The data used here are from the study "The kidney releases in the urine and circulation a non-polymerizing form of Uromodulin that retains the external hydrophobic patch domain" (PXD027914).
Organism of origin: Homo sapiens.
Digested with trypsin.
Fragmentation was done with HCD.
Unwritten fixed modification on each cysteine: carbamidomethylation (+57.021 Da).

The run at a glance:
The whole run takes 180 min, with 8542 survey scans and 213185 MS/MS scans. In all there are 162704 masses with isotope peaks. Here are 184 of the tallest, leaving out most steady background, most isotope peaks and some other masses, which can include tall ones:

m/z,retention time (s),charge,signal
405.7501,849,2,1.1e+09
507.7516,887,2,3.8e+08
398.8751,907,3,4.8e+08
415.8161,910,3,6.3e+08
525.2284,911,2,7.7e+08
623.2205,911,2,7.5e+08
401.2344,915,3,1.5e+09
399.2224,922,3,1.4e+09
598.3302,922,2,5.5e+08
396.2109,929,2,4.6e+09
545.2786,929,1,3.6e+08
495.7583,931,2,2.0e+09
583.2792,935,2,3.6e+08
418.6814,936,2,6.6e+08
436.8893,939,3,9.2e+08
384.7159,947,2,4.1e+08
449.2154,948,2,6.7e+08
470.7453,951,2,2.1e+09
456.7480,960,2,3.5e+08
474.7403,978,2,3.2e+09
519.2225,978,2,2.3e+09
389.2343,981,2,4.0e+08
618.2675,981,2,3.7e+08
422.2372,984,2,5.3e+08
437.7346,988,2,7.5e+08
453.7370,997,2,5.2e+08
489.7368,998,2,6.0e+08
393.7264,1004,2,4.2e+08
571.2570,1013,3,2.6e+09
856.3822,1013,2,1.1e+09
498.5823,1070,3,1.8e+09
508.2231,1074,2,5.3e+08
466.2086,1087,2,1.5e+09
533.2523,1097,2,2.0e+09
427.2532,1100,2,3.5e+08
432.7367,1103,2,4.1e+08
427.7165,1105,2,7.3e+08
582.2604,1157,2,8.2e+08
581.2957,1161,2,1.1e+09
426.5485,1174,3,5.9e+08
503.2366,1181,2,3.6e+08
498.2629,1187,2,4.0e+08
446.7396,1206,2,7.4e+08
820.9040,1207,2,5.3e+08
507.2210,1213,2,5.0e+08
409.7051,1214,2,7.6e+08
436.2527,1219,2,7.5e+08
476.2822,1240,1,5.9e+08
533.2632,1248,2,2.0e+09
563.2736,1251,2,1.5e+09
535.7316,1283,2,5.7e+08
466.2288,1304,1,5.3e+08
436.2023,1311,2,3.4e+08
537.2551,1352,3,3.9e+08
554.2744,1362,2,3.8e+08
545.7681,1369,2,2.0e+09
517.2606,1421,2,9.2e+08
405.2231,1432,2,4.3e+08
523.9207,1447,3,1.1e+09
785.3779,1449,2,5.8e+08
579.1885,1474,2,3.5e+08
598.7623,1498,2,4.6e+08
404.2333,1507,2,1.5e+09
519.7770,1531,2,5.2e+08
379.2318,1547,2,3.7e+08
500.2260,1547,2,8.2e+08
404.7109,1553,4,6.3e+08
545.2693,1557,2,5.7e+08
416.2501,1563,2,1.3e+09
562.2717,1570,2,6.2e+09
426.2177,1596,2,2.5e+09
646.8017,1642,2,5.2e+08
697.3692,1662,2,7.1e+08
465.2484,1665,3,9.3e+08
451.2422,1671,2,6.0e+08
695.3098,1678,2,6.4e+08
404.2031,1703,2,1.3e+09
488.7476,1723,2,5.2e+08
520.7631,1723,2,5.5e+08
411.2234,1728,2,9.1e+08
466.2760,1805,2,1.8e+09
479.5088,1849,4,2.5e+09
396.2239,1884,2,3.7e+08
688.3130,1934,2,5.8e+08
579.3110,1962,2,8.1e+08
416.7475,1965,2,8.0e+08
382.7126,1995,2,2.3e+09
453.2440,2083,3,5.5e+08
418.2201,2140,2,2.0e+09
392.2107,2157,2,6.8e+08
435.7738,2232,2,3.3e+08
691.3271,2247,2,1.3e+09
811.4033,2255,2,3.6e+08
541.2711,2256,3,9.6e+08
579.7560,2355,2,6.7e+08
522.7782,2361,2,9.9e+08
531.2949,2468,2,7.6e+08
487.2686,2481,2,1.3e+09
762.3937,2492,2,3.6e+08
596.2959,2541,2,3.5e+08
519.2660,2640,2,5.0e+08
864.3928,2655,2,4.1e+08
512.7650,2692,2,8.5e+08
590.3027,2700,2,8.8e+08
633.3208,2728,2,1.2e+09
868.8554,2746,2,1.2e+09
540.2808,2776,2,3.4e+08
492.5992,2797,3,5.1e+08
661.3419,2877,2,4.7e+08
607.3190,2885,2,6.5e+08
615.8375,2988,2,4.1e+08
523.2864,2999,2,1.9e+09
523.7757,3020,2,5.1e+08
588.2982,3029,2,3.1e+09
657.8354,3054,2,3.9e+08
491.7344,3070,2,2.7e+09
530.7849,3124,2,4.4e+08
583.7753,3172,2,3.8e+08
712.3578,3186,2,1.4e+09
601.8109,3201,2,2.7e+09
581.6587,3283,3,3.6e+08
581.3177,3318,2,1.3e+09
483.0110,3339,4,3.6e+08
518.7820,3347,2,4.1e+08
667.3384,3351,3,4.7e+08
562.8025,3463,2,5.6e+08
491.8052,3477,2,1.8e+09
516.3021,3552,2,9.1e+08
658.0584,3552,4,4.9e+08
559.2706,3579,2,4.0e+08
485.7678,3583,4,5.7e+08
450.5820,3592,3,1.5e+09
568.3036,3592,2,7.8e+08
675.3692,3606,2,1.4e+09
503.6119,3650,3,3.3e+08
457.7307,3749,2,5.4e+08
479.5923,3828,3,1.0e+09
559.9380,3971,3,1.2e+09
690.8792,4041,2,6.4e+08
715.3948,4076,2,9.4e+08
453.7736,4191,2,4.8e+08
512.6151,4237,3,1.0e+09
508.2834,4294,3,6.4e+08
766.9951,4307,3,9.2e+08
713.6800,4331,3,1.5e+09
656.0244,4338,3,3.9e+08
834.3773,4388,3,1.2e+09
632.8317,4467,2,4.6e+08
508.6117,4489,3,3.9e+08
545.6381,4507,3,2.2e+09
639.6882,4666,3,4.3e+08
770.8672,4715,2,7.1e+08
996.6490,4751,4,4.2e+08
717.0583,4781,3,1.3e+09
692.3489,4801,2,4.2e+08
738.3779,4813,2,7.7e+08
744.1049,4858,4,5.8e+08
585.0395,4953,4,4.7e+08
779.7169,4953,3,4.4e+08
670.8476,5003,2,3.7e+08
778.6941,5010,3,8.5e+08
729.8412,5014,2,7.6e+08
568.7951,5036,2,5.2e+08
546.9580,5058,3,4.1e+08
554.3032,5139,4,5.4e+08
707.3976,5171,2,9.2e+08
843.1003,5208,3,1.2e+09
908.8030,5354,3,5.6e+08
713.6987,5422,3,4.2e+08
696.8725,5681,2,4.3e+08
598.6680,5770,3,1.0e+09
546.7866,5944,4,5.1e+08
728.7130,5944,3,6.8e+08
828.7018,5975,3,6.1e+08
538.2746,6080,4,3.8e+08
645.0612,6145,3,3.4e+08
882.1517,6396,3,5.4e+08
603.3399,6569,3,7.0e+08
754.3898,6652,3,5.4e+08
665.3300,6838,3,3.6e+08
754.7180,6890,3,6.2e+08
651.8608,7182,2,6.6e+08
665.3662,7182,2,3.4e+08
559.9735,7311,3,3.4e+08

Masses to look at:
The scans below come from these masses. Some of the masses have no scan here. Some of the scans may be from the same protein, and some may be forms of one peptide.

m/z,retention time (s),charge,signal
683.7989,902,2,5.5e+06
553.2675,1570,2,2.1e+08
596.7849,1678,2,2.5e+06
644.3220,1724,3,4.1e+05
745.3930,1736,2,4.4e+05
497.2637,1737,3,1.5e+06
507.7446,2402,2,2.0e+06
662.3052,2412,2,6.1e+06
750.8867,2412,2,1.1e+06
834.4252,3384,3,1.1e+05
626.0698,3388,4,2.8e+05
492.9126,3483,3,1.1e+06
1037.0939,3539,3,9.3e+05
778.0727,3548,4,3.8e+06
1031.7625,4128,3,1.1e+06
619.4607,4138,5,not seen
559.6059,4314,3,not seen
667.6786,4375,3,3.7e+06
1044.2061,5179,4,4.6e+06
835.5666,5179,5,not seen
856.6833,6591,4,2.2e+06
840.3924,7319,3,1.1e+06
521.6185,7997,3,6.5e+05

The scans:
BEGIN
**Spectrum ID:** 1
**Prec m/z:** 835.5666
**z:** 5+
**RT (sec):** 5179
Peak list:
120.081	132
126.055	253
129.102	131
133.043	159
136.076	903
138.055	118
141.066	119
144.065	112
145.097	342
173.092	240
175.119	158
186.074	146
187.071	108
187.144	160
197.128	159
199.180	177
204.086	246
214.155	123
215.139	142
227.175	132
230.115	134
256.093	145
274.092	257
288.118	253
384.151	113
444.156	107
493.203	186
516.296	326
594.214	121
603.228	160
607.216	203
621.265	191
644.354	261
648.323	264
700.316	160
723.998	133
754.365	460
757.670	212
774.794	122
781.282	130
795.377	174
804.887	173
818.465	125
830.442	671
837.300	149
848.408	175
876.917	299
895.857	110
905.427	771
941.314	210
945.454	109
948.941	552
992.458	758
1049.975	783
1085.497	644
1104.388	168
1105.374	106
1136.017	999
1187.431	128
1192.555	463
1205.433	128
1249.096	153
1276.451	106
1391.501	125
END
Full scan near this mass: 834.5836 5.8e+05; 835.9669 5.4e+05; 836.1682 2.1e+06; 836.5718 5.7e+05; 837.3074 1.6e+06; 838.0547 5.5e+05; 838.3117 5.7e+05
Assigned peaks: 120.08 is F immonium, 133.04 is C(cam) immonium, 136.08 is Y immonium, 145.10 is int TA-CO, 173.09 is int TA, 175.12 is y_1, 187.07 is int AD, 187.14 is int LT-CO, 197.13 is int LT-H2O, 199.18 is int LL-CO, 215.14 is int LT, 227.18 is int LL, 230.12 is int TQ, 288.12 is int TAD, 493.20 is b_5, 516.30 is y_4, 621.27 is b_6, 644.35 is y_6, 648.32 is y_11^2, 700.32 is y_20^3, 724.00 is y_21^3, 754.37 is y_13^2, 757.67 is y_22^3, 781.28 is b_7, 795.38 is y_23^3, 804.89 is y_14^2, 830.44 is y_7, 848.41 is y_15^2, 876.92 is y_16^2, 905.43 is y_17^2, 941.31 is b_8, 945.45 is y_8, 948.94 is y_18^2, 992.46 is y_19^2, 1049.98 is y_20^2, 1085.50 is y_21^2, 1104.39 is b_9, 1136.02 is y_22^2, 1187.43 is b_10-H2O, 1192.56 is y_23^2, 1205.43 is b_10, 1249.10 is y_24^2, 1276.45 is b_11, 1391.50 is b_12
Match: YGSGQQCCYTADGTQLLTADSSGGSTPDRGHDWGAPPFR
Estimated probability: 0.99
From: Sushi domain-containing protein 2 (SUSD2, Q9UGT4)

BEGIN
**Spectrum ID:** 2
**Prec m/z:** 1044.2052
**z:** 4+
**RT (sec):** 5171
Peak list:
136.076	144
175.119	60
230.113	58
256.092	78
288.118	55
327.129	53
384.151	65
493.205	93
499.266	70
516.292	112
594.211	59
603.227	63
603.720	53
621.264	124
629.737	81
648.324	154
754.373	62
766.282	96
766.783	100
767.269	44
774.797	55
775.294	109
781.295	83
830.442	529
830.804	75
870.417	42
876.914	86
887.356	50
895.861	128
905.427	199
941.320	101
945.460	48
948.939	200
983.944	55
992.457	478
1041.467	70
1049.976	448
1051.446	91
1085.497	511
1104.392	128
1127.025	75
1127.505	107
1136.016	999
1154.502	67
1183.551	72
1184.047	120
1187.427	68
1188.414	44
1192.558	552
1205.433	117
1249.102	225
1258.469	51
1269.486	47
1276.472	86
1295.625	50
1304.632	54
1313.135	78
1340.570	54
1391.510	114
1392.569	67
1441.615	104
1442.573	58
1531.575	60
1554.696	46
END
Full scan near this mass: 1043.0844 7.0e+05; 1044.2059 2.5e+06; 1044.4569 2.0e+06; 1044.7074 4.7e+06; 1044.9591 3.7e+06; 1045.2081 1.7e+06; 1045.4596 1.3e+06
Same neutral mass as scan 1, in a different charge state and at about the same time. Shared peaks include scan 1's y_17^2, y_18^2, y_19^2, y_20^2, y_21^2, y_22^2, y_23^2 and y_24^2.
Assigned peaks: 136.08 is Y immonium, 175.12 is y_1, 230.11 is int TQ, 288.12 is int TAD, 493.21 is b_5, 499.27 is y_4-NH3, 516.29 is y_4, 621.26 is b_6, 648.32 is y_11^2, 754.37 is y_13^2, 781.30 is b_7, 830.44 is y_7, 876.91 is y_16^2, 905.43 is y_17^2, 941.32 is b_8, 945.46 is y_8, 948.94 is y_18^2, 983.94 is y_19-NH3^2, 992.46 is y_19^2, 1041.47 is y_20-NH3^2, 1049.98 is y_20^2, 1085.50 is y_21^2, 1104.39 is b_9, 1127.03 is y_22-H2O^2, 1127.51 is y_22-NH3^2, 1136.02 is y_22^2, 1183.55 is y_23-H2O^2, 1184.05 is y_23-NH3^2, 1187.43 is b_10-H2O, 1188.41 is b_10-NH3, 1192.56 is y_23^2, 1205.43 is b_10, 1249.10 is y_24^2, 1258.47 is b_11-H2O, 1276.47 is b_11, 1295.63 is y_11, 1304.63 is y_25-NH3^2, 1313.14 is y_25^2, 1391.51 is b_12, 1531.58 is b_14-H2O
Match: YGSGQQCCYTADGTQLLTADSSGGSTPDRGHDWGAPPFR
Estimated probability: 0.99
From: Sushi domain-containing protein 2 (SUSD2, Q9UGT4)

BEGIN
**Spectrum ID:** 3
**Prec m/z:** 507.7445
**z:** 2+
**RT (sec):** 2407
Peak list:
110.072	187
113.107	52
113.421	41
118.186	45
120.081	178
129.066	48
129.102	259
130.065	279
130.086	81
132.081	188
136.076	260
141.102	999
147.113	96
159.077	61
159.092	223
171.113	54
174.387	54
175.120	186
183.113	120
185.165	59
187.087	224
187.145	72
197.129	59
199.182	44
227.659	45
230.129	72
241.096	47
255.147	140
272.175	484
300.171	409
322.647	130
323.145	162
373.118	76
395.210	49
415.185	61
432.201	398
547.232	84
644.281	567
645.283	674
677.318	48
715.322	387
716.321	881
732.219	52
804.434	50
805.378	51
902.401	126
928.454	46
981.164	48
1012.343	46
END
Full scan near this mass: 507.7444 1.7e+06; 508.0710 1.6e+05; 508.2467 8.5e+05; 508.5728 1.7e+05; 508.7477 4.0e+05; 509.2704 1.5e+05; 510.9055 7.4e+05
Assigned peaks: 159.09 is W immonium, 175.12 is y_1, 255.15 is y_2-NH3, 272.18 is y_2, 300.17 is b_2, 322.65 is y_5^2, 373.12 is int PDC, 432.20 is y_3, 547.23 is y_4, 644.28 is y_5, 715.32 is y_6
Match: LWAPDCPR
Estimated probability: 0.99
From: Sushi domain-containing protein 2 (SUSD2, Q9UGT4)

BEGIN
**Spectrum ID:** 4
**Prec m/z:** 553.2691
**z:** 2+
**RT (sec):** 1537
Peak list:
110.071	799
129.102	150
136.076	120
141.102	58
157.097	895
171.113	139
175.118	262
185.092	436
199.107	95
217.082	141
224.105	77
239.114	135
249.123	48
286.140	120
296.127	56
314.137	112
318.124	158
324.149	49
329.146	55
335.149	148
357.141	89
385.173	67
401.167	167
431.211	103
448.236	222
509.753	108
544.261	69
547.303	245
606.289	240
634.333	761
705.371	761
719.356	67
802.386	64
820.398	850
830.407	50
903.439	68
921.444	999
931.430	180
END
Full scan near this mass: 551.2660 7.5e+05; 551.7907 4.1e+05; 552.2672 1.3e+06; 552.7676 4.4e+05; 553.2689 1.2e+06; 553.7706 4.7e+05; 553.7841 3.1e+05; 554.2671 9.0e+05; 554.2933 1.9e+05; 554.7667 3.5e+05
Assigned peaks: 157.10 is a_2, 171.11 is int PT-CO, 175.12 is y_1, 185.09 is b_2, 199.11 is int PT, 217.08 is int TD, 286.14 is b_3, 296.13 is int PTD-H2O, 314.14 is int PTD, 318.12 is y_2-NH3, 335.15 is y_2, 385.17 is int PTDA, 401.17 is b_4, 431.21 is y_3-NH3, 448.24 is y_3, 509.75 is y_9^2, 544.26 is precursor-H2O^2, 547.30 is y_4, 634.33 is y_5, 705.37 is y_6, 802.39 is y_7-H2O, 820.40 is y_7, 903.44 is y_8-H2O, 921.44 is y_8
Match: SPTDASVICR
Estimated probability: 0.99
From: Sushi domain-containing protein 2 (SUSD2, Q9UGT4)

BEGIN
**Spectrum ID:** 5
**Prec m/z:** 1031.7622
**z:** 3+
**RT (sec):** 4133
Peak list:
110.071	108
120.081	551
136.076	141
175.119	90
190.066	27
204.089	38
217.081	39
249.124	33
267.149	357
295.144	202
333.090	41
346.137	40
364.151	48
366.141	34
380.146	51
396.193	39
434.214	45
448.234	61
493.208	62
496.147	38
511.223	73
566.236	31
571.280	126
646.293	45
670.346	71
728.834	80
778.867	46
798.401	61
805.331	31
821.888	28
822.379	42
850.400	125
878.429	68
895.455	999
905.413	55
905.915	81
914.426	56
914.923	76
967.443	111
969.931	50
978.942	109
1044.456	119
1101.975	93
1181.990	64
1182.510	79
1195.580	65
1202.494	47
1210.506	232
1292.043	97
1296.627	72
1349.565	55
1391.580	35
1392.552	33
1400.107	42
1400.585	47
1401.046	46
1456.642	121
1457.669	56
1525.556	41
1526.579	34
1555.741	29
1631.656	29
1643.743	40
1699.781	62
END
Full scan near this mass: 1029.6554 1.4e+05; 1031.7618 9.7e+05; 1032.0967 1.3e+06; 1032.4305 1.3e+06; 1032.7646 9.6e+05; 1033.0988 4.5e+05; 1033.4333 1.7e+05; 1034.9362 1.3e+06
Assigned peaks: 110.07 is H immonium, 120.08 is F immonium, 136.08 is Y immonium, 175.12 is y_1, 217.08 is int TD, 249.12 is int FT, 267.15 is a_2, 295.14 is b_2, 346.14 is int FTD-H2O, 364.15 is int FTD, 380.15 is int TDY, 396.19 is b_3, 434.21 is y_3, 448.23 is y_8^2, 493.21 is b_4-H2O, 496.15 is int DYGC, 511.22 is b_4, 571.28 is y_4, 670.35 is y_5, 728.83 is y_12^2, 798.40 is y_7, 821.89 is y_14^2, 850.40 is y_15^2, 878.43 is y_8-NH3, 895.46 is y_8, 905.41 is y_16-H2O^2, 905.92 is y_16-NH3^2, 914.43 is y_16^2, 914.92 is y_16^2 13C, 969.93 is y_17-H2O^2, 978.94 is y_17^2, 1044.46 is y_18^2, 1101.98 is y_19^2, 1181.99 is y_20^2, 1195.58 is y_10, 1210.51 is y_21^2, 1292.04 is y_22^2, 1296.63 is y_11, 1349.57 is y_23^2, 1391.58 is y_24-NH3^2, 1456.64 is y_12, 1555.74 is y_13, 1699.78 is y_15
Match: FFTDYGCDMEQGSVCTYHPGAVHCVR
Estimated probability: 0.99
From: Sushi domain-containing protein 2 (SUSD2, Q9UGT4)

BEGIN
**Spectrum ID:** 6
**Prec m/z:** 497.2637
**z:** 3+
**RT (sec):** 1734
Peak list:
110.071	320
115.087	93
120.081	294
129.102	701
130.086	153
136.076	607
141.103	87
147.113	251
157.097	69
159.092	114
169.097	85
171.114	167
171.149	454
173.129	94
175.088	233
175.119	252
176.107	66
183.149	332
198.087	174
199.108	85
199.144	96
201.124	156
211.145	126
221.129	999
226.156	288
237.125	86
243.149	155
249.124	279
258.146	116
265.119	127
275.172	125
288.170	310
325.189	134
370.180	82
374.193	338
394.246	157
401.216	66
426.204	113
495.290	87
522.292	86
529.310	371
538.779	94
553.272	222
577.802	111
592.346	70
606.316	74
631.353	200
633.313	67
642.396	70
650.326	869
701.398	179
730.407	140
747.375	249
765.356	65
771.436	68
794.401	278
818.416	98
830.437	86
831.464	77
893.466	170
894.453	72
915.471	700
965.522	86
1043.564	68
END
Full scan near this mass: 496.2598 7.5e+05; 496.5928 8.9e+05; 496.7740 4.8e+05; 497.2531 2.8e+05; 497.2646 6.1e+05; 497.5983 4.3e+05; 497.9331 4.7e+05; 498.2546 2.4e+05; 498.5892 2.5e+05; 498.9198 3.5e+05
Assigned peaks: 120.08 is F immonium, 136.08 is Y immonium, 175.12 is y_1, 221.13 is a_2, 249.12 is b_2, 374.19 is y_6^2, 394.25 is int PKPA, 522.29 is y_9^2, 553.27 is y_4, 650.33 is y_5, 747.38 is y_6, 818.42 is y_7, 915.47 is y_8, 1043.56 is y_9
Match: TFTPKPAPPSYQR
Estimated probability: 0.99
From: Sushi domain-containing protein 2 (SUSD2, Q9UGT4)

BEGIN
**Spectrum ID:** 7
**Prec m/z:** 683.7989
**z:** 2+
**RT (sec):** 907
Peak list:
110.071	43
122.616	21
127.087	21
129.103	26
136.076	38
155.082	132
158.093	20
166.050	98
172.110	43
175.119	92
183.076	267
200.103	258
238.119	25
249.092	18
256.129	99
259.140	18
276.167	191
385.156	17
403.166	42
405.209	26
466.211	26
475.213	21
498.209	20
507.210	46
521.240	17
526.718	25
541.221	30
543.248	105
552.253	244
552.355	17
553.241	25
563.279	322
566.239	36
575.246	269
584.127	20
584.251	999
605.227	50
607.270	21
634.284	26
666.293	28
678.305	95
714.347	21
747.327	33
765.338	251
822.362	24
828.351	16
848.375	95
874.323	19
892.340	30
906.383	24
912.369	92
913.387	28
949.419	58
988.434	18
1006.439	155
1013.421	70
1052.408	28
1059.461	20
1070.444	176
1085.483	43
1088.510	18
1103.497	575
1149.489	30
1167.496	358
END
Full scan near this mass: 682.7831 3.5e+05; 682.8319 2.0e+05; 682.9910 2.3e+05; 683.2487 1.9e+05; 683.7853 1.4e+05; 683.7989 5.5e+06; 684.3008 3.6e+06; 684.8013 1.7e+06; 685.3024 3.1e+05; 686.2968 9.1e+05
Assigned peaks: 127.09 is int PG-CO, 155.08 is int PG, 158.09 is y_1-NH3, 172.11 is a_2, 175.12 is y_1, 183.08 is b_2-NH3, 200.10 is b_2, 238.12 is int PGT-H2O, 249.09 is int TM(+15.99), 256.13 is int PGT, 259.14 is y_2-NH3, 276.17 is y_2, 403.17 is int PGTM(+15.99), 405.21 is y_3, 475.21 is y_9-CH4SO^2, 498.21 is y_9-H2O^2, 507.21 is y_9^2, 526.72 is y_10-H2O^2, 552.25 is y_11-CH4SO^2, 563.28 is y_5, 575.25 is y_11-H2O^2, 584.25 is y_11^2, 605.23 is int PGTM(+15.99)SN(+0.98), 678.31 is y_6, 747.33 is y_7-H2O, 765.34 is y_7, 848.38 is y_8-CH4SO, 912.37 is y_8, 949.42 is y_9-CH4SO, 1006.44 is y_10-CH4SO, 1013.42 is y_9, 1070.44 is y_10, 1103.50 is y_11-CH4SO, 1149.49 is y_11-H2O, 1167.50 is y_11
Match: AQPGTM(+15.99)SN(+0.98)GTETR
Estimated probability: 0.99
From: Sushi domain-containing protein 2 (SUSD2, Q9UGT4)

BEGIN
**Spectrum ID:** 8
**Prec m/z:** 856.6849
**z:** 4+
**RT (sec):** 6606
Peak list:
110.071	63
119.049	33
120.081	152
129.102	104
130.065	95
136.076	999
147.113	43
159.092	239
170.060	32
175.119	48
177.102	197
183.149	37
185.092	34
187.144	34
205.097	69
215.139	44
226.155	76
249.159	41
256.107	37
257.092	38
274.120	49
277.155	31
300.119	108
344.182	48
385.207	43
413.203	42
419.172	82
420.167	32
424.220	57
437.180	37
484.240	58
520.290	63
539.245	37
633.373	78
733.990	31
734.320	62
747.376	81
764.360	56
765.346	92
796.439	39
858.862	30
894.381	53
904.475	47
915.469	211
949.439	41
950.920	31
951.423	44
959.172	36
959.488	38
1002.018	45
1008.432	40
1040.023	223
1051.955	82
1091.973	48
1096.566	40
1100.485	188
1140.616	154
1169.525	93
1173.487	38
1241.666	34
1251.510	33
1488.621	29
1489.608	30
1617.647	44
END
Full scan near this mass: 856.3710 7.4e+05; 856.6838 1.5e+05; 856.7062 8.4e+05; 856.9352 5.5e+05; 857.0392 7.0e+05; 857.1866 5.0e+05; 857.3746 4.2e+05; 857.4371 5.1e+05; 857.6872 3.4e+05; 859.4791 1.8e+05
Compared with scan 6, the neutral mass is about 1933.94 Da heavier. Recurring here: scan 6's y_1, y_6 and y_8.
Assigned peaks: 110.07 is H immonium, 120.08 is F immonium, 136.08 is Y immonium, 159.09 is W immonium, 175.12 is y_1, 185.09 is int PS, 226.16 is int PK, 249.16 is int YL-CO, 256.11 is b_2-H2O, 274.12 is b_2, 277.16 is int YL, 419.17 is b_3-H2O, 437.18 is b_3, 520.29 is int PLATH, 633.37 is int PLATHI, 747.38 is y_6, 904.48 is y_25^3, 915.47 is y_8, 1040.02 is y_19^2, 1096.57 is y_20^2, 1140.62 is y_10, 1241.67 is y_11
Match: WSYLYPLATHIPNSGSFTFTPKPAPPSYQR
Estimated probability: 0.90
From: Sushi domain-containing protein 2 (SUSD2, Q9UGT4)

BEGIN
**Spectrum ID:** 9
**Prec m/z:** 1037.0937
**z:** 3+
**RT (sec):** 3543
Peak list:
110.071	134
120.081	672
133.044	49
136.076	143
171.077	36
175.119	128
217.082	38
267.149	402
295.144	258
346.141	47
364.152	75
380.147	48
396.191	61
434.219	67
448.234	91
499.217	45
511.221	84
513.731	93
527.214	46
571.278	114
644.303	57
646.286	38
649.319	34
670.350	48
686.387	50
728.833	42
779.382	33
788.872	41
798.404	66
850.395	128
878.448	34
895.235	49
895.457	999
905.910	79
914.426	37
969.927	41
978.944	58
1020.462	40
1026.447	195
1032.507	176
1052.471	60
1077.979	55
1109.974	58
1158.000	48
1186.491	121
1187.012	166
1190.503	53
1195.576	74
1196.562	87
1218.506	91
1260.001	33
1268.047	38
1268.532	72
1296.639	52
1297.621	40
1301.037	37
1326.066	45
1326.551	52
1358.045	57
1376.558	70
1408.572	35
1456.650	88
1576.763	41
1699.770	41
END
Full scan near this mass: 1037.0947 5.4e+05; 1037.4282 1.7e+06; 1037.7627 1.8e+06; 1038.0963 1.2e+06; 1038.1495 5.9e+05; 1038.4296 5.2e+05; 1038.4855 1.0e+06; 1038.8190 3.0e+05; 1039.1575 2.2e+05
Relative to scan 5, the neutral mass is about 15.99 Da heavier. The peaks in common include scan 5's y_10, y_11, y_12, y_12^2, y_15, y_15^2, y_16^2 and y_17^2. Shifted by that mass, divided by the ion's charge: that scan's y_18^2 to 1052.47, y_19^2 to 1109.97, y_21^2 to 1218.51.
Assigned peaks: 110.07 is H immonium, 120.08 is F immonium, 133.04 is C(cam) immonium, 136.08 is Y immonium, 175.12 is y_1, 217.08 is int TD, 267.15 is a_2, 295.14 is b_2, 346.14 is int FTD-H2O, 364.15 is int FTD, 380.15 is int TDY, 396.19 is b_3, 434.22 is y_3, 448.23 is y_8^2, 511.22 is b_4, 527.21 is int FTDY, 571.28 is y_4, 670.35 is y_5, 728.83 is y_12^2, 798.40 is y_7, 850.40 is y_15^2, 895.46 is y_8, 905.91 is y_16-NH3^2, 914.43 is y_16^2, 969.93 is y_17-H2O^2, 978.94 is y_17^2, 1020.46 is y_18-CH4SO^2, 1032.51 is y_9, 1052.47 is y_18^2, 1077.98 is y_19-CH4SO^2, 1109.97 is y_19^2, 1195.58 is y_10, 1218.51 is y_21^2, 1296.64 is y_11, 1456.65 is y_12, 1699.77 is y_15
Match: FFTDYGCDM(+15.99)EQGSVCTYHPGAVHCVR
Estimated probability: 0.99
From: Sushi domain-containing protein 2 (SUSD2, Q9UGT4)

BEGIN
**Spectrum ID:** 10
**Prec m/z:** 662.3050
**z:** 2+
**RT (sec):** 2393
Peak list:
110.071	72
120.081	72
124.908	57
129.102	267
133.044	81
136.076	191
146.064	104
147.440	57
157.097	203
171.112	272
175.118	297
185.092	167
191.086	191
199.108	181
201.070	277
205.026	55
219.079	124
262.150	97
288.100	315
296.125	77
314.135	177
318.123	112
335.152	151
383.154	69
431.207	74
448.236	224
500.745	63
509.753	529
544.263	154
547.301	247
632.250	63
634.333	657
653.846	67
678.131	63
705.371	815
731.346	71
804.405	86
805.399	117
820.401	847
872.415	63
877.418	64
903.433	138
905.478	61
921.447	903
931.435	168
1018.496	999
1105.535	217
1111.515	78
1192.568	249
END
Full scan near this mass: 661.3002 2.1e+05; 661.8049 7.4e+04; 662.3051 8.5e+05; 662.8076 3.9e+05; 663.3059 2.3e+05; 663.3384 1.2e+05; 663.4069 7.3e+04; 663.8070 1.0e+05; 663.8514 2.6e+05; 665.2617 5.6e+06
Relative to scan 4, this peptide measures about 218.07 Da heavier. Shared peaks include that scan's y_2, y_3, y_4, y_5, y_6, y_7, y_8 and y_9^2.
Assigned peaks: 133.04 is C(cam) immonium, 157.10 is int SP-CO, 171.11 is int PT-CO, 175.12 is y_1, 185.09 is int SP, 191.09 is a_2, 199.11 is int PT, 201.07 is b_2-H2O, 219.08 is b_2, 288.10 is b_3-H2O, 296.13 is int PTD-H2O, 314.14 is int PTD, 318.12 is y_2-NH3, 335.15 is y_2, 431.21 is y_3-NH3, 448.24 is y_3, 500.75 is y_9-H2O^2, 509.75 is y_9^2, 544.26 is y_10-H2O^2, 547.30 is y_4, 634.33 is y_5, 705.37 is y_6, 820.40 is y_7, 903.43 is y_8-H2O, 921.45 is y_8, 1018.50 is y_9, 1105.54 is y_10, 1192.57 is y_11
Match: MSSPTDASVICR
Estimated probability: 0.99
From: Sushi domain-containing protein 2 (SUSD2, Q9UGT4)

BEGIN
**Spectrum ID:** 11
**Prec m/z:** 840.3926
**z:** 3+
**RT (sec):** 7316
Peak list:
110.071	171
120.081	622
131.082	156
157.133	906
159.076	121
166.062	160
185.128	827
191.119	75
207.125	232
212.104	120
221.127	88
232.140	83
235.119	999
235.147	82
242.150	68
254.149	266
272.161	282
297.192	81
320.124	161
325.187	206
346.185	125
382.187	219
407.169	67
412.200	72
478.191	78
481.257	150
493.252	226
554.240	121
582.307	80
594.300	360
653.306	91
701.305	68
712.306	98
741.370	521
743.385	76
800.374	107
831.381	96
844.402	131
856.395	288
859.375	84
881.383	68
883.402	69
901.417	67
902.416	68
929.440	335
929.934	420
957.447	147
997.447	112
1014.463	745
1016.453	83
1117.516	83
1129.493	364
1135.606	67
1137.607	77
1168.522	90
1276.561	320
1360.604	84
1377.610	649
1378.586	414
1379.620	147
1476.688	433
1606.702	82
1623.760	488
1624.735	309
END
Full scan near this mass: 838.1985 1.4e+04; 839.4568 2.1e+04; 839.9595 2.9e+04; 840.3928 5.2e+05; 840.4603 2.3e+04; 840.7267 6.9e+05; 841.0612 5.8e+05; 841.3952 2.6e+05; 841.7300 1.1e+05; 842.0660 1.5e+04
Assigned peaks: 110.07 is H immonium, 120.08 is F immonium, 131.08 is int AS-CO, 157.13 is a_2, 159.08 is int AS, 185.13 is b_2, 207.13 is int PH-CO, 232.14 is y_2, 235.12 is int PH, 254.15 is b_3-H2O, 272.16 is b_3, 320.12 is int FGD, 325.19 is b_4-H2O, 346.19 is y_3, 382.19 is int PHF, 407.17 is int GDPH, 481.26 is int PHFV, 493.25 is y_4, 582.31 is int PHFVT, 594.30 is y_5, 741.37 is y_6, 856.40 is y_7, 929.44 is y_16^2, 929.93 is y_16^2 13C, 957.45 is y_8, 997.45 is y_9-NH3, 1014.46 is y_9, 1129.49 is y_10, 1276.56 is y_11, 1377.61 is y_12, 1476.69 is y_13, 1623.76 is y_14
Match: LASAFGDPHFVTFDGTN(+0.98)FTFNGR
Estimated probability: 0.99
From: Sushi domain-containing protein 2 (SUSD2, Q9UGT4)

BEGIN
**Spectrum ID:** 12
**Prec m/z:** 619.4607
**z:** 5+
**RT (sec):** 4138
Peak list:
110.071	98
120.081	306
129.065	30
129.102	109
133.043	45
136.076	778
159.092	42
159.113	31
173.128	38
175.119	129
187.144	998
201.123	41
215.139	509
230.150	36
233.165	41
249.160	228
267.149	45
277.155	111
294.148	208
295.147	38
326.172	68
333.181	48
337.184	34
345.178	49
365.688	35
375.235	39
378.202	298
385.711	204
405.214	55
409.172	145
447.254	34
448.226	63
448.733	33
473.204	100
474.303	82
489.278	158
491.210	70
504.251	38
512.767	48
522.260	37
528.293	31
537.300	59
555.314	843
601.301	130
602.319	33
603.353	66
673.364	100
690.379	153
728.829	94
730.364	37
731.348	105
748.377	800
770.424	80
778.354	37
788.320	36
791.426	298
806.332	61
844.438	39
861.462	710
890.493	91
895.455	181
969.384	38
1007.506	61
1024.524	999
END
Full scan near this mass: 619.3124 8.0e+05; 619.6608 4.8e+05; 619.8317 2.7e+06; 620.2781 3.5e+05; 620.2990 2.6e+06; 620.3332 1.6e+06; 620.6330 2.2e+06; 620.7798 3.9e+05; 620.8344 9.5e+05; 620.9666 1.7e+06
Same neutral mass as scan 5, in a different charge state and at about the same time. Recurring here: scan 5's b_2, y_1, y_8, y_8^2 and y_12^2.
Assigned peaks: 110.07 is H immonium, 120.08 is F immonium, 133.04 is C(cam) immonium, 136.08 is Y immonium, 175.12 is y_1, 267.15 is a_2, 295.15 is b_2, 448.23 is y_8^2, 728.83 is y_12^2, 778.35 is y_13^2, 788.32 is y_20^3, 895.46 is y_8
Match: FFTDYGCDMEQGSVCTYHPGAVHCVR
Estimated probability: 0.60
From: Sushi domain-containing protein 2 (SUSD2, Q9UGT4), if the peptide is right
Another precursor seems to contribute: GTQEQDFYVTSETVVR, 3+, precursor 620.30. Ions: 474.30 is y_4, 690.38 is y_6, 791.43 is y_7, 806.33 is b_7, 890.49 is y_8

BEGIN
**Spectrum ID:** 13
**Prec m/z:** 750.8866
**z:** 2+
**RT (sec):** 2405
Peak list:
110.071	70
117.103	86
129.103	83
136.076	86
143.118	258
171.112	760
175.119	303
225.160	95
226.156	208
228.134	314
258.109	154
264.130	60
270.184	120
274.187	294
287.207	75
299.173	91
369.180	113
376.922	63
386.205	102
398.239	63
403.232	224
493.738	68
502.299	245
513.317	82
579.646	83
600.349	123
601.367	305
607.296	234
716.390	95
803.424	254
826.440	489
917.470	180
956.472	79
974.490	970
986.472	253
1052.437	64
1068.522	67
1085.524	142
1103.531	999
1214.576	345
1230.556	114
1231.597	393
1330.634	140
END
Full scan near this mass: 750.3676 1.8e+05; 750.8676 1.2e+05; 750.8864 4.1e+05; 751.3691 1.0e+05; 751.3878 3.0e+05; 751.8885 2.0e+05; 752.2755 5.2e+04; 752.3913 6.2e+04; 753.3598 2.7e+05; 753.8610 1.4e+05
Assigned peaks: 143.12 is a_2, 171.11 is b_2, 175.12 is y_1, 228.13 is int VQ, 258.11 is int QE, 270.18 is b_3, 274.19 is y_2, 299.17 is int AVQ, 386.21 is y_3-NH3, 398.24 is b_4, 403.23 is y_3, 502.30 is y_4, 601.37 is y_5, 607.30 is y_11-H2O^2, 716.39 is y_6, 803.42 is y_7, 917.47 is y_8, 956.47 is y_9-H2O, 974.49 is y_9, 1085.52 is y_10-H2O, 1103.53 is y_10, 1214.58 is y_11-NH3, 1231.60 is y_11
Match: VAVQEGNSDVVEVR
Estimated probability: 0.99
From: Sushi domain-containing protein 2 (SUSD2, Q9UGT4)

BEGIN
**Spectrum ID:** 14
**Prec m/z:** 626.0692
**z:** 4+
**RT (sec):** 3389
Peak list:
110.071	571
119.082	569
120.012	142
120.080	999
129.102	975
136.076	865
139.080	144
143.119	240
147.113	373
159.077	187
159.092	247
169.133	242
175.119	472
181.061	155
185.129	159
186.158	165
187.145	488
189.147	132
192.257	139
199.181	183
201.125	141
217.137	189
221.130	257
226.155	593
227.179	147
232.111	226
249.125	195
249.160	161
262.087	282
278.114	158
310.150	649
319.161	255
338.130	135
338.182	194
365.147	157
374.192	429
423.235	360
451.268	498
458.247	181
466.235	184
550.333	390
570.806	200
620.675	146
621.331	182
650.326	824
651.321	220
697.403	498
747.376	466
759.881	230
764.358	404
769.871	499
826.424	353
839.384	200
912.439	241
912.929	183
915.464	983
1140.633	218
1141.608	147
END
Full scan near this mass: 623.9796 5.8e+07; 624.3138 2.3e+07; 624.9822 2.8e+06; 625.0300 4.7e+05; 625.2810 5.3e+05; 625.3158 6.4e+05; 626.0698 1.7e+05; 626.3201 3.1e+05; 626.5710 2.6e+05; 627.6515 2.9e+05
Relative to scan 8, the neutral mass is about 922.46 Da lighter. Shared peaks include scan 8's y_1, y_6, y_8 and y_10.
Assigned peaks: 110.07 is H immonium, 120.08 is F immonium, 136.08 is Y immonium, 175.12 is y_1, 310.15 is b_3, 374.19 is y_6^2, 423.24 is b_4, 458.25 is y_8^2, 466.24 is y_3, 570.81 is y_10^2, 621.33 is y_11^2, 650.33 is y_5, 747.38 is y_6, 915.46 is y_8, 1140.63 is y_10
Match: ATHIPNSGSFTFTPKPAPPSYQR
Estimated probability: 0.90
From: Sushi domain-containing protein 2 (SUSD2, Q9UGT4)

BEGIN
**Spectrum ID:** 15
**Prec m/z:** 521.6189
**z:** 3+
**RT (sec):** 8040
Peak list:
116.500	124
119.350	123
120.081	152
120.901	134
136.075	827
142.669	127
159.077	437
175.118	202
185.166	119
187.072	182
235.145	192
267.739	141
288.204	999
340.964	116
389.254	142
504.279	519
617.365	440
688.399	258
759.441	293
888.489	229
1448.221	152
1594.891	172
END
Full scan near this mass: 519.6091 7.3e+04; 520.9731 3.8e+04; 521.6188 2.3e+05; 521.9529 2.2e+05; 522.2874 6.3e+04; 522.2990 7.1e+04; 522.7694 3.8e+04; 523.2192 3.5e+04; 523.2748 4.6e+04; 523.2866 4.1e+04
Assigned peaks: 136.08 is Y immonium, 159.08 is a_2, 175.12 is y_1, 187.07 is b_2, 288.20 is y_2, 504.28 is y_4, 617.37 is y_5, 688.40 is y_6, 759.44 is y_7, 888.49 is y_8
Match: GEYVLLEAALTDLR
Estimated probability: 0.99
From: Sushi domain-containing protein 2 (SUSD2, Q9UGT4)

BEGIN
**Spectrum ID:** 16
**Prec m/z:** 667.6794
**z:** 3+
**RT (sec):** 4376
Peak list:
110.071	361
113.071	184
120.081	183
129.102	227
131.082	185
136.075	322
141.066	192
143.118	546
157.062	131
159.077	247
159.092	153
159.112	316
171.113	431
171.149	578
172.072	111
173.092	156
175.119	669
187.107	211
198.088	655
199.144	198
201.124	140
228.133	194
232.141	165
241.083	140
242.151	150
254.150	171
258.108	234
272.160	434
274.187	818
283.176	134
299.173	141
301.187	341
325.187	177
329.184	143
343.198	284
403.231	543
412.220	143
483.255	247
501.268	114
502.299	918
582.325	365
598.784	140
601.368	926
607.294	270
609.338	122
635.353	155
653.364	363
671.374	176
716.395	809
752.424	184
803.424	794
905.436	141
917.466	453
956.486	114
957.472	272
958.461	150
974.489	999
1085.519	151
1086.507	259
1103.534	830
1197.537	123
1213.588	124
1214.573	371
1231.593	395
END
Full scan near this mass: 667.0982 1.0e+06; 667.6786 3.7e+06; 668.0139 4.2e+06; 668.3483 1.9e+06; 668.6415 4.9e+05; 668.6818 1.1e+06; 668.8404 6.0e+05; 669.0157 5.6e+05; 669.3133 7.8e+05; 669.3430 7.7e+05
Relative to scan 13, this peptide measures about 500.26 Da heavier. Recurring here: that scan's y_4, y_5, y_6, y_7, y_8, y_9, y_10 and y_11. Moved by the same mass: scan 13's b_2 to 671.37 (b_8 here).
Assigned peaks: 131.08 is a_2, 141.07 is b_2-H2O, 143.12 is int GL-CO, 159.08 is b_2, 171.11 is int GL, 171.15 is int VV-CO, 172.07 is int GN, 173.09 is int TA, 175.12 is y_1, 198.09 is b_3-H2O, 199.14 is int VV, 228.13 is int VQ, 242.15 is int AVA, 254.15 is int TGL-H2O, 258.11 is int QE, 272.16 is int TGL, 274.19 is y_2, 299.17 is int AVQ, 301.19 is y_5^2, 329.18 is b_4, 343.20 is int GLTA, 403.23 is y_3, 412.22 is b_5-H2O, 483.26 is b_6-H2O, 501.27 is b_6, 502.30 is y_4, 582.33 is b_7-H2O, 601.37 is y_5, 607.29 is y_11-H2O^2, 653.36 is b_8-H2O, 671.37 is b_8, 716.40 is y_6, 752.42 is b_9-H2O, 803.42 is y_7, 917.47 is y_8, 956.49 is y_9-H2O, 957.47 is y_9-NH3, 974.49 is y_9, 1085.52 is y_10-H2O, 1086.51 is y_10-NH3, 1103.53 is y_10, 1213.59 is y_11-H2O, 1214.57 is y_11-NH3, 1231.59 is y_11
Match: GTGLTAVAVQEGNSDVVEVR
Estimated probability: 0.99
From: Sushi domain-containing protein 2 (SUSD2, Q9UGT4)

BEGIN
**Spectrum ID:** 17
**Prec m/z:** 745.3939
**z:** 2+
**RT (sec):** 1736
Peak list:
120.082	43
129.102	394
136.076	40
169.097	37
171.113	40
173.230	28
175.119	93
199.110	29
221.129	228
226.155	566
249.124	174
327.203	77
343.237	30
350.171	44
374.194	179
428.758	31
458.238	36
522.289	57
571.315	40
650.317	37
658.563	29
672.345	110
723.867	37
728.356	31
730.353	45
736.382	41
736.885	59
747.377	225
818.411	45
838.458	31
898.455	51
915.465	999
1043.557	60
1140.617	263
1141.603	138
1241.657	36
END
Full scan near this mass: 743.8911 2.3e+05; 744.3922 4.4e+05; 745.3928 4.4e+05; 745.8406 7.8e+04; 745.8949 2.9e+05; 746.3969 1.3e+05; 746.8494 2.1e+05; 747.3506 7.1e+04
The same neutral mass as scan 6, in a different charge state and at about the same time. Shared peaks include that scan's y_1, y_5, y_6, y_6^2, y_7, y_8, y_9 and y_9^2.
Assigned peaks: 120.08 is F immonium, 136.08 is Y immonium, 169.10 is int PA, 175.12 is y_1, 221.13 is a_2, 226.16 is int PK, 249.12 is b_2, 327.20 is int TPK, 350.17 is b_3, 374.19 is y_6^2, 458.24 is y_8^2, 522.29 is y_9^2, 650.32 is y_5, 730.35 is y_6-NH3, 736.38 is precursor-H2O^2, 736.89 is precursor-NH3^2, 747.38 is y_6, 818.41 is y_7, 898.46 is y_8-NH3, 915.47 is y_8, 1043.56 is y_9, 1140.62 is y_10, 1241.66 is y_11
Match: TFTPKPAPPSYQR
Estimated probability: 0.99
From: Sushi domain-containing protein 2 (SUSD2, Q9UGT4)

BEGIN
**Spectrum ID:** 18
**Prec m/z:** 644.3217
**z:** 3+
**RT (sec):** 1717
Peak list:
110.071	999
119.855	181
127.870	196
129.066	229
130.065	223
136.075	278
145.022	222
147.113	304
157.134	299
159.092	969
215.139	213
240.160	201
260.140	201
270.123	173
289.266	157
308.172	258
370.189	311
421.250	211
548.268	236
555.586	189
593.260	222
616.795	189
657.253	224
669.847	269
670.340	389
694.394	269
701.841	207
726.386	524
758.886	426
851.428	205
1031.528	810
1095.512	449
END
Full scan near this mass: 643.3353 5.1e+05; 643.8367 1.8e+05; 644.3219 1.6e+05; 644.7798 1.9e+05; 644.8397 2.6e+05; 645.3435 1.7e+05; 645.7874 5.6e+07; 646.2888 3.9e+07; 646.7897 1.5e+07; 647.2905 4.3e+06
Assigned peaks: 110.07 is H immonium, 129.07 is b_2, 147.11 is y_1, 159.09 is W immonium, 308.17 is int AVH, 548.27 is y_9^2, 593.26 is y_5-CH4SO, 616.80 is y_10^2, 657.25 is y_5, 669.85 is y_12-CH4SO^2, 701.84 is y_12^2, 851.43 is y_14^2, 1095.51 is y_9
Match: AGTWLAVHPNKVSM(+15.99)M(+15.99)EK
Estimated probability: 0.90
From: Sushi domain-containing protein 2 (SUSD2, Q9UGT4)

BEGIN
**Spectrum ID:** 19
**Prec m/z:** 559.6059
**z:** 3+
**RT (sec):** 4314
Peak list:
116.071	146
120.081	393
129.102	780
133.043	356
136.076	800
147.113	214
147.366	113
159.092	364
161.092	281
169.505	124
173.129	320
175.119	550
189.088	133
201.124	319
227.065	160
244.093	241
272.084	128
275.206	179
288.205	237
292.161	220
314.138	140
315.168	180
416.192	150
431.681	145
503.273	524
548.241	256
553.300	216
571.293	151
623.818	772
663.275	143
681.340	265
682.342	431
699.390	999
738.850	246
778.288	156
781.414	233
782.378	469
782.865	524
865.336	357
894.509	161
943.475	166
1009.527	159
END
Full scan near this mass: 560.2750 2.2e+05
Assigned peaks: 120.08 is F immonium, 159.09 is W immonium, 173.13 is a_2, 175.12 is y_1, 201.12 is b_2, 503.27 is y_4, 623.82 is y_10^2, 681.34 is y_11^2, 699.39 is y_6, 738.85 is y_12^2, 782.38 is y_13^2, 943.48 is y_8
Match: LSDDFREDPVAWAR
Estimated probability: 0.99
From: Sushi domain-containing protein 2 (SUSD2, Q9UGT4)

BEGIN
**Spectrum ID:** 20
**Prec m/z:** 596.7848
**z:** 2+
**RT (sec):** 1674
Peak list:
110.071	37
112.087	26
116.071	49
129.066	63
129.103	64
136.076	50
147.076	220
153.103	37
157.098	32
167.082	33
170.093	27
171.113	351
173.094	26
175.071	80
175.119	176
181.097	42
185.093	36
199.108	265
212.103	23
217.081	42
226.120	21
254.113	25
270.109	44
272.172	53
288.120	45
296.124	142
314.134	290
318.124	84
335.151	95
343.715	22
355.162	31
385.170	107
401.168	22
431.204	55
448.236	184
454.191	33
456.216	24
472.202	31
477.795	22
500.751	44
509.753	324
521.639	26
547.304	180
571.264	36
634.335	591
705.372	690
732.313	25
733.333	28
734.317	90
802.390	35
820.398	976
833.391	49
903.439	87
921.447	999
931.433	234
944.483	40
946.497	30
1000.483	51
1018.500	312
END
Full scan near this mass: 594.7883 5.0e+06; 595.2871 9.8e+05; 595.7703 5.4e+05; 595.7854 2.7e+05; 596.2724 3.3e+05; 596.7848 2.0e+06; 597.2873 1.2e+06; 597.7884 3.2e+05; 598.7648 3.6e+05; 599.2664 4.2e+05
Relative to scan 4, this peptide measures about 87.03 Da heavier. The peaks in common include scan 4's y_2, y_3, y_4, y_5, y_6, y_7, y_8 and y_9^2.
Assigned peaks: 112.09 is R-NH3 immonium, 147.08 is a_2, 157.10 is int SP-CO, 167.08 is int SP-H2O, 171.11 is int PT-CO, 175.07 is b_2, 175.12 is y_1, 181.10 is int PT-H2O, 185.09 is int SP, 199.11 is int PT, 217.08 is int TD, 254.11 is b_3-H2O, 270.11 is int TDA-H2O, 288.12 is int TDA, 296.12 is int PTD-H2O, 314.13 is int PTD, 318.12 is y_2-NH3, 335.15 is y_2, 355.16 is b_4-H2O, 385.17 is int PTDA, 401.17 is int SPTD, 431.20 is y_3-NH3, 448.24 is y_3, 472.20 is int PTDAS, 500.75 is y_9-H2O^2, 509.75 is y_9^2, 547.30 is y_4, 634.34 is y_5, 705.37 is y_6, 802.39 is y_7-H2O, 820.40 is y_7, 903.44 is y_8-H2O, 921.45 is y_8, 1000.48 is y_9-H2O, 1018.50 is y_9
Match: SSPTDASVICR
Estimated probability: 0.99
From: Sushi domain-containing protein 2 (SUSD2, Q9UGT4)

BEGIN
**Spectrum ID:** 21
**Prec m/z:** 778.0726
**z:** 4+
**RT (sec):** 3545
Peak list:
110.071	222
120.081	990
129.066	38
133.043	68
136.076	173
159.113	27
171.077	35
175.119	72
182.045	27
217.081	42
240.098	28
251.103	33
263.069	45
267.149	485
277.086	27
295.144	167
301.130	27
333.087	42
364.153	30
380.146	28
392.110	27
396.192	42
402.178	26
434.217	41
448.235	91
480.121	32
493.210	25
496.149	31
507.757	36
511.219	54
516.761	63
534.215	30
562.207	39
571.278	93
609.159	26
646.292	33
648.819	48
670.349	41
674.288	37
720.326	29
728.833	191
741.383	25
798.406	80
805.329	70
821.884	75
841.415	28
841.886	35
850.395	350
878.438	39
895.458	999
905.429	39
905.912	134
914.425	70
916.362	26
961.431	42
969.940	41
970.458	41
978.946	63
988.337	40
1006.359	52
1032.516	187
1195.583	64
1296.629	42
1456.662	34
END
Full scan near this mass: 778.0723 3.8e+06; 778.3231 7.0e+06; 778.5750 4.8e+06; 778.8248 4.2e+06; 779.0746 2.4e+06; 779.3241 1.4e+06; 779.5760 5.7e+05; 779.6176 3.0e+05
The same neutral mass as scan 9, at another charge and at about the same time. Shared peaks include that scan's y_9, y_10, y_11, y_12, y_12^2, y_15^2, y_16^2 and y_17^2.
Assigned peaks: 110.07 is H immonium, 120.08 is F immonium, 129.07 is int GA, 133.04 is C(cam) immonium, 136.08 is Y immonium, 175.12 is y_1, 217.08 is int TD, 263.07 is int DM(+15.99), 267.15 is a_2, 277.09 is int M(+15.99)E, 295.14 is b_2, 301.13 is int YH, 333.09 is int GCD, 364.15 is int FTD, 380.15 is int TDY, 392.11 is int DM(+15.99)E, 396.19 is b_3, 402.18 is int TYH, 434.22 is y_3, 448.24 is y_8^2, 480.12 is int GCDM(+15.99), 493.21 is b_4-H2O, 496.15 is int DYGC, 511.22 is b_4, 516.76 is y_9^2, 562.21 is int CTYH, 571.28 is y_4, 646.29 is a_5, 648.82 is y_11^2, 670.35 is y_5, 674.29 is b_5, 720.33 is y_12-NH3^2, 728.83 is y_12^2, 741.38 is y_6, 798.41 is y_7, 821.88 is y_14^2, 841.89 is y_15-NH3^2, 850.40 is y_15^2, 878.44 is y_8-NH3, 895.46 is y_8, 905.91 is y_16-NH3^2, 914.43 is y_16^2, 969.94 is y_17-H2O^2, 978.95 is y_17^2, 1006.36 is b_8, 1032.52 is y_9, 1195.58 is y_10, 1296.63 is y_11, 1456.66 is y_12
Match: FFTDYGCDM(+15.99)EQGSVCTYHPGAVHCVR
Estimated probability: 0.99
From: Sushi domain-containing protein 2 (SUSD2, Q9UGT4)

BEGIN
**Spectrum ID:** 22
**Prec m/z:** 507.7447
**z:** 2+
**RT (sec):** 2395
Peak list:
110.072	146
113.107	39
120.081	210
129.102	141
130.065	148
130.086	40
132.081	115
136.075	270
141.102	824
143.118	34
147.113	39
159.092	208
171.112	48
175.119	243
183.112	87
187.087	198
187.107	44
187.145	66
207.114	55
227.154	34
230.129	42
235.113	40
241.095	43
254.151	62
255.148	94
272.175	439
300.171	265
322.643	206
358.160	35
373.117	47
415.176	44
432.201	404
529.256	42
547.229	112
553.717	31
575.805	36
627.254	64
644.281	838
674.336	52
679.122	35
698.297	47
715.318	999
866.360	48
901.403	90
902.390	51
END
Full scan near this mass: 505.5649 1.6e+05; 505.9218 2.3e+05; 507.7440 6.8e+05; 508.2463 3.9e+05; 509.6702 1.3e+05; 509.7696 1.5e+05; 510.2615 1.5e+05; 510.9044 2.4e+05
The same precursor as scan 3 and at about the same time. The peaks in common include that scan's b_2, y_1, y_2, y_3, y_4, y_5, y_5^2 and y_6.
Assigned peaks: 159.09 is W immonium, 175.12 is y_1, 255.15 is y_2-NH3, 272.18 is y_2, 300.17 is b_2, 322.64 is y_5^2, 358.16 is y_6^2, 373.12 is int PDC, 415.18 is y_3-NH3, 432.20 is y_3, 547.23 is y_4, 627.25 is y_5-NH3, 644.28 is y_5, 698.30 is y_6-NH3, 715.32 is y_6, 901.40 is y_7
Match: LWAPDCPR
Estimated probability: 0.99
From: Sushi domain-containing protein 2 (SUSD2, Q9UGT4)

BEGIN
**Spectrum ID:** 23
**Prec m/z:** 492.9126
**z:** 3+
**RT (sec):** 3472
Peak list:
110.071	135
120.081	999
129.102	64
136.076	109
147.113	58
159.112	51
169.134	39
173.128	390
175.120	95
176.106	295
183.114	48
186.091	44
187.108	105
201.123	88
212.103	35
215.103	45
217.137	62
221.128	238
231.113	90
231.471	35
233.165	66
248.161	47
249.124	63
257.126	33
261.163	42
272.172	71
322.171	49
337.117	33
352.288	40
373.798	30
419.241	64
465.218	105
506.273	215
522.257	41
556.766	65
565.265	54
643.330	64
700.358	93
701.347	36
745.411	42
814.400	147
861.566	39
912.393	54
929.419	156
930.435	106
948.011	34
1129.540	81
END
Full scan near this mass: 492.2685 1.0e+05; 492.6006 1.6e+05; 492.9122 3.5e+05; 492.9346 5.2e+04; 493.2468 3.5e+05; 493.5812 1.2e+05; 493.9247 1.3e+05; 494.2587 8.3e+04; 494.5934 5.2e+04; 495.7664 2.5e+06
Assigned peaks: 110.07 is H immonium, 120.08 is F immonium, 159.11 is int VS-CO, 173.13 is int TV-CO, 175.12 is y_1, 183.11 is int TV-H2O, 187.11 is int VS, 201.12 is int TV, 221.13 is a_2, 231.11 is b_2-H2O, 249.12 is b_2, 272.17 is y_2, 322.17 is y_5^2, 419.24 is y_3, 465.22 is y_8^2, 506.27 is y_4, 556.77 is y_10-NH3^2, 565.27 is y_10^2, 643.33 is y_5, 700.36 is y_6, 814.40 is y_7, 912.39 is y_8-NH3, 929.42 is y_8, 1129.54 is y_10
Match: FTVSLDNGHSFPR
Estimated probability: 0.99
From: Sushi domain-containing protein 2 (SUSD2, Q9UGT4)

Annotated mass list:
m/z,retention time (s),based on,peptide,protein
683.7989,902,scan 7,AQPGTM(+15.99)SN(+0.98)GTETR,SUSD2
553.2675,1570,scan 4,SPTDASVICR,SUSD2
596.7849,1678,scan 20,SSPTDASVICR,SUSD2
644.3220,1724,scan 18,AGTWLAVHPNKVSM(+15.99)M(+15.99)EK,SUSD2
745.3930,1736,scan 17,TFTPKPAPPSYQR,SUSD2
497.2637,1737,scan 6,TFTPKPAPPSYQR,SUSD2
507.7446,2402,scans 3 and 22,LWAPDCPR,SUSD2
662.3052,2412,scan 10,MSSPTDASVICR,SUSD2
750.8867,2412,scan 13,VAVQEGNSDVVEVR,SUSD2
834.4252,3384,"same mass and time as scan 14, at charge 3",ATHIPNSGSFTFTPKPAPPSYQR,SUSD2
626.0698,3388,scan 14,ATHIPNSGSFTFTPKPAPPSYQR,SUSD2
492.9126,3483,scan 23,FTVSLDNGHSFPR,SUSD2
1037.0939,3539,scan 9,FFTDYGCDM(+15.99)EQGSVCTYHPGAVHCVR,SUSD2
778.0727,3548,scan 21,FFTDYGCDM(+15.99)EQGSVCTYHPGAVHCVR,SUSD2
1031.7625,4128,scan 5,FFTDYGCDMEQGSVCTYHPGAVHCVR,SUSD2
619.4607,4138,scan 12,FFTDYGCDMEQGSVCTYHPGAVHCVR (uncertain),"SUSD2, if the peptide is right"
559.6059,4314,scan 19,LSDDFREDPVAWAR,SUSD2
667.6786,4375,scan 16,GTGLTAVAVQEGNSDVVEVR,SUSD2
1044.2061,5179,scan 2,YGSGQQCCYTADGTQLLTADSSGGSTPDRGHDWGAPPFR,SUSD2
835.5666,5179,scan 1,YGSGQQCCYTADGTQLLTADSSGGSTPDRGHDWGAPPFR,SUSD2
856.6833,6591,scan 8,WSYLYPLATHIPNSGSFTFTPKPAPPSYQR,SUSD2
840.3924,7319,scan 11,LASAFGDPHFVTFDGTN(+0.98)FTFNGR,SUSD2
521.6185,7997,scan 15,GEYVLLEAALTDLR,SUSD2

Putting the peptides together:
- Scans 1, 2, 3, 4, 5, 6, 7, 8, 9, 10, 11, 13, 14, 15, 16, 17, 18, 19, 20, 21, 22 and 23: 17 peptides of Sushi domain-containing protein 2 (SUSD2, Q9UGT4). These scans cover residues 85-96, 128-157, 214-243, 277-290, 327-352, 360-398, 421-428, 446-482 and 487-519 of its 822 residues. Scan 12 may belong here too.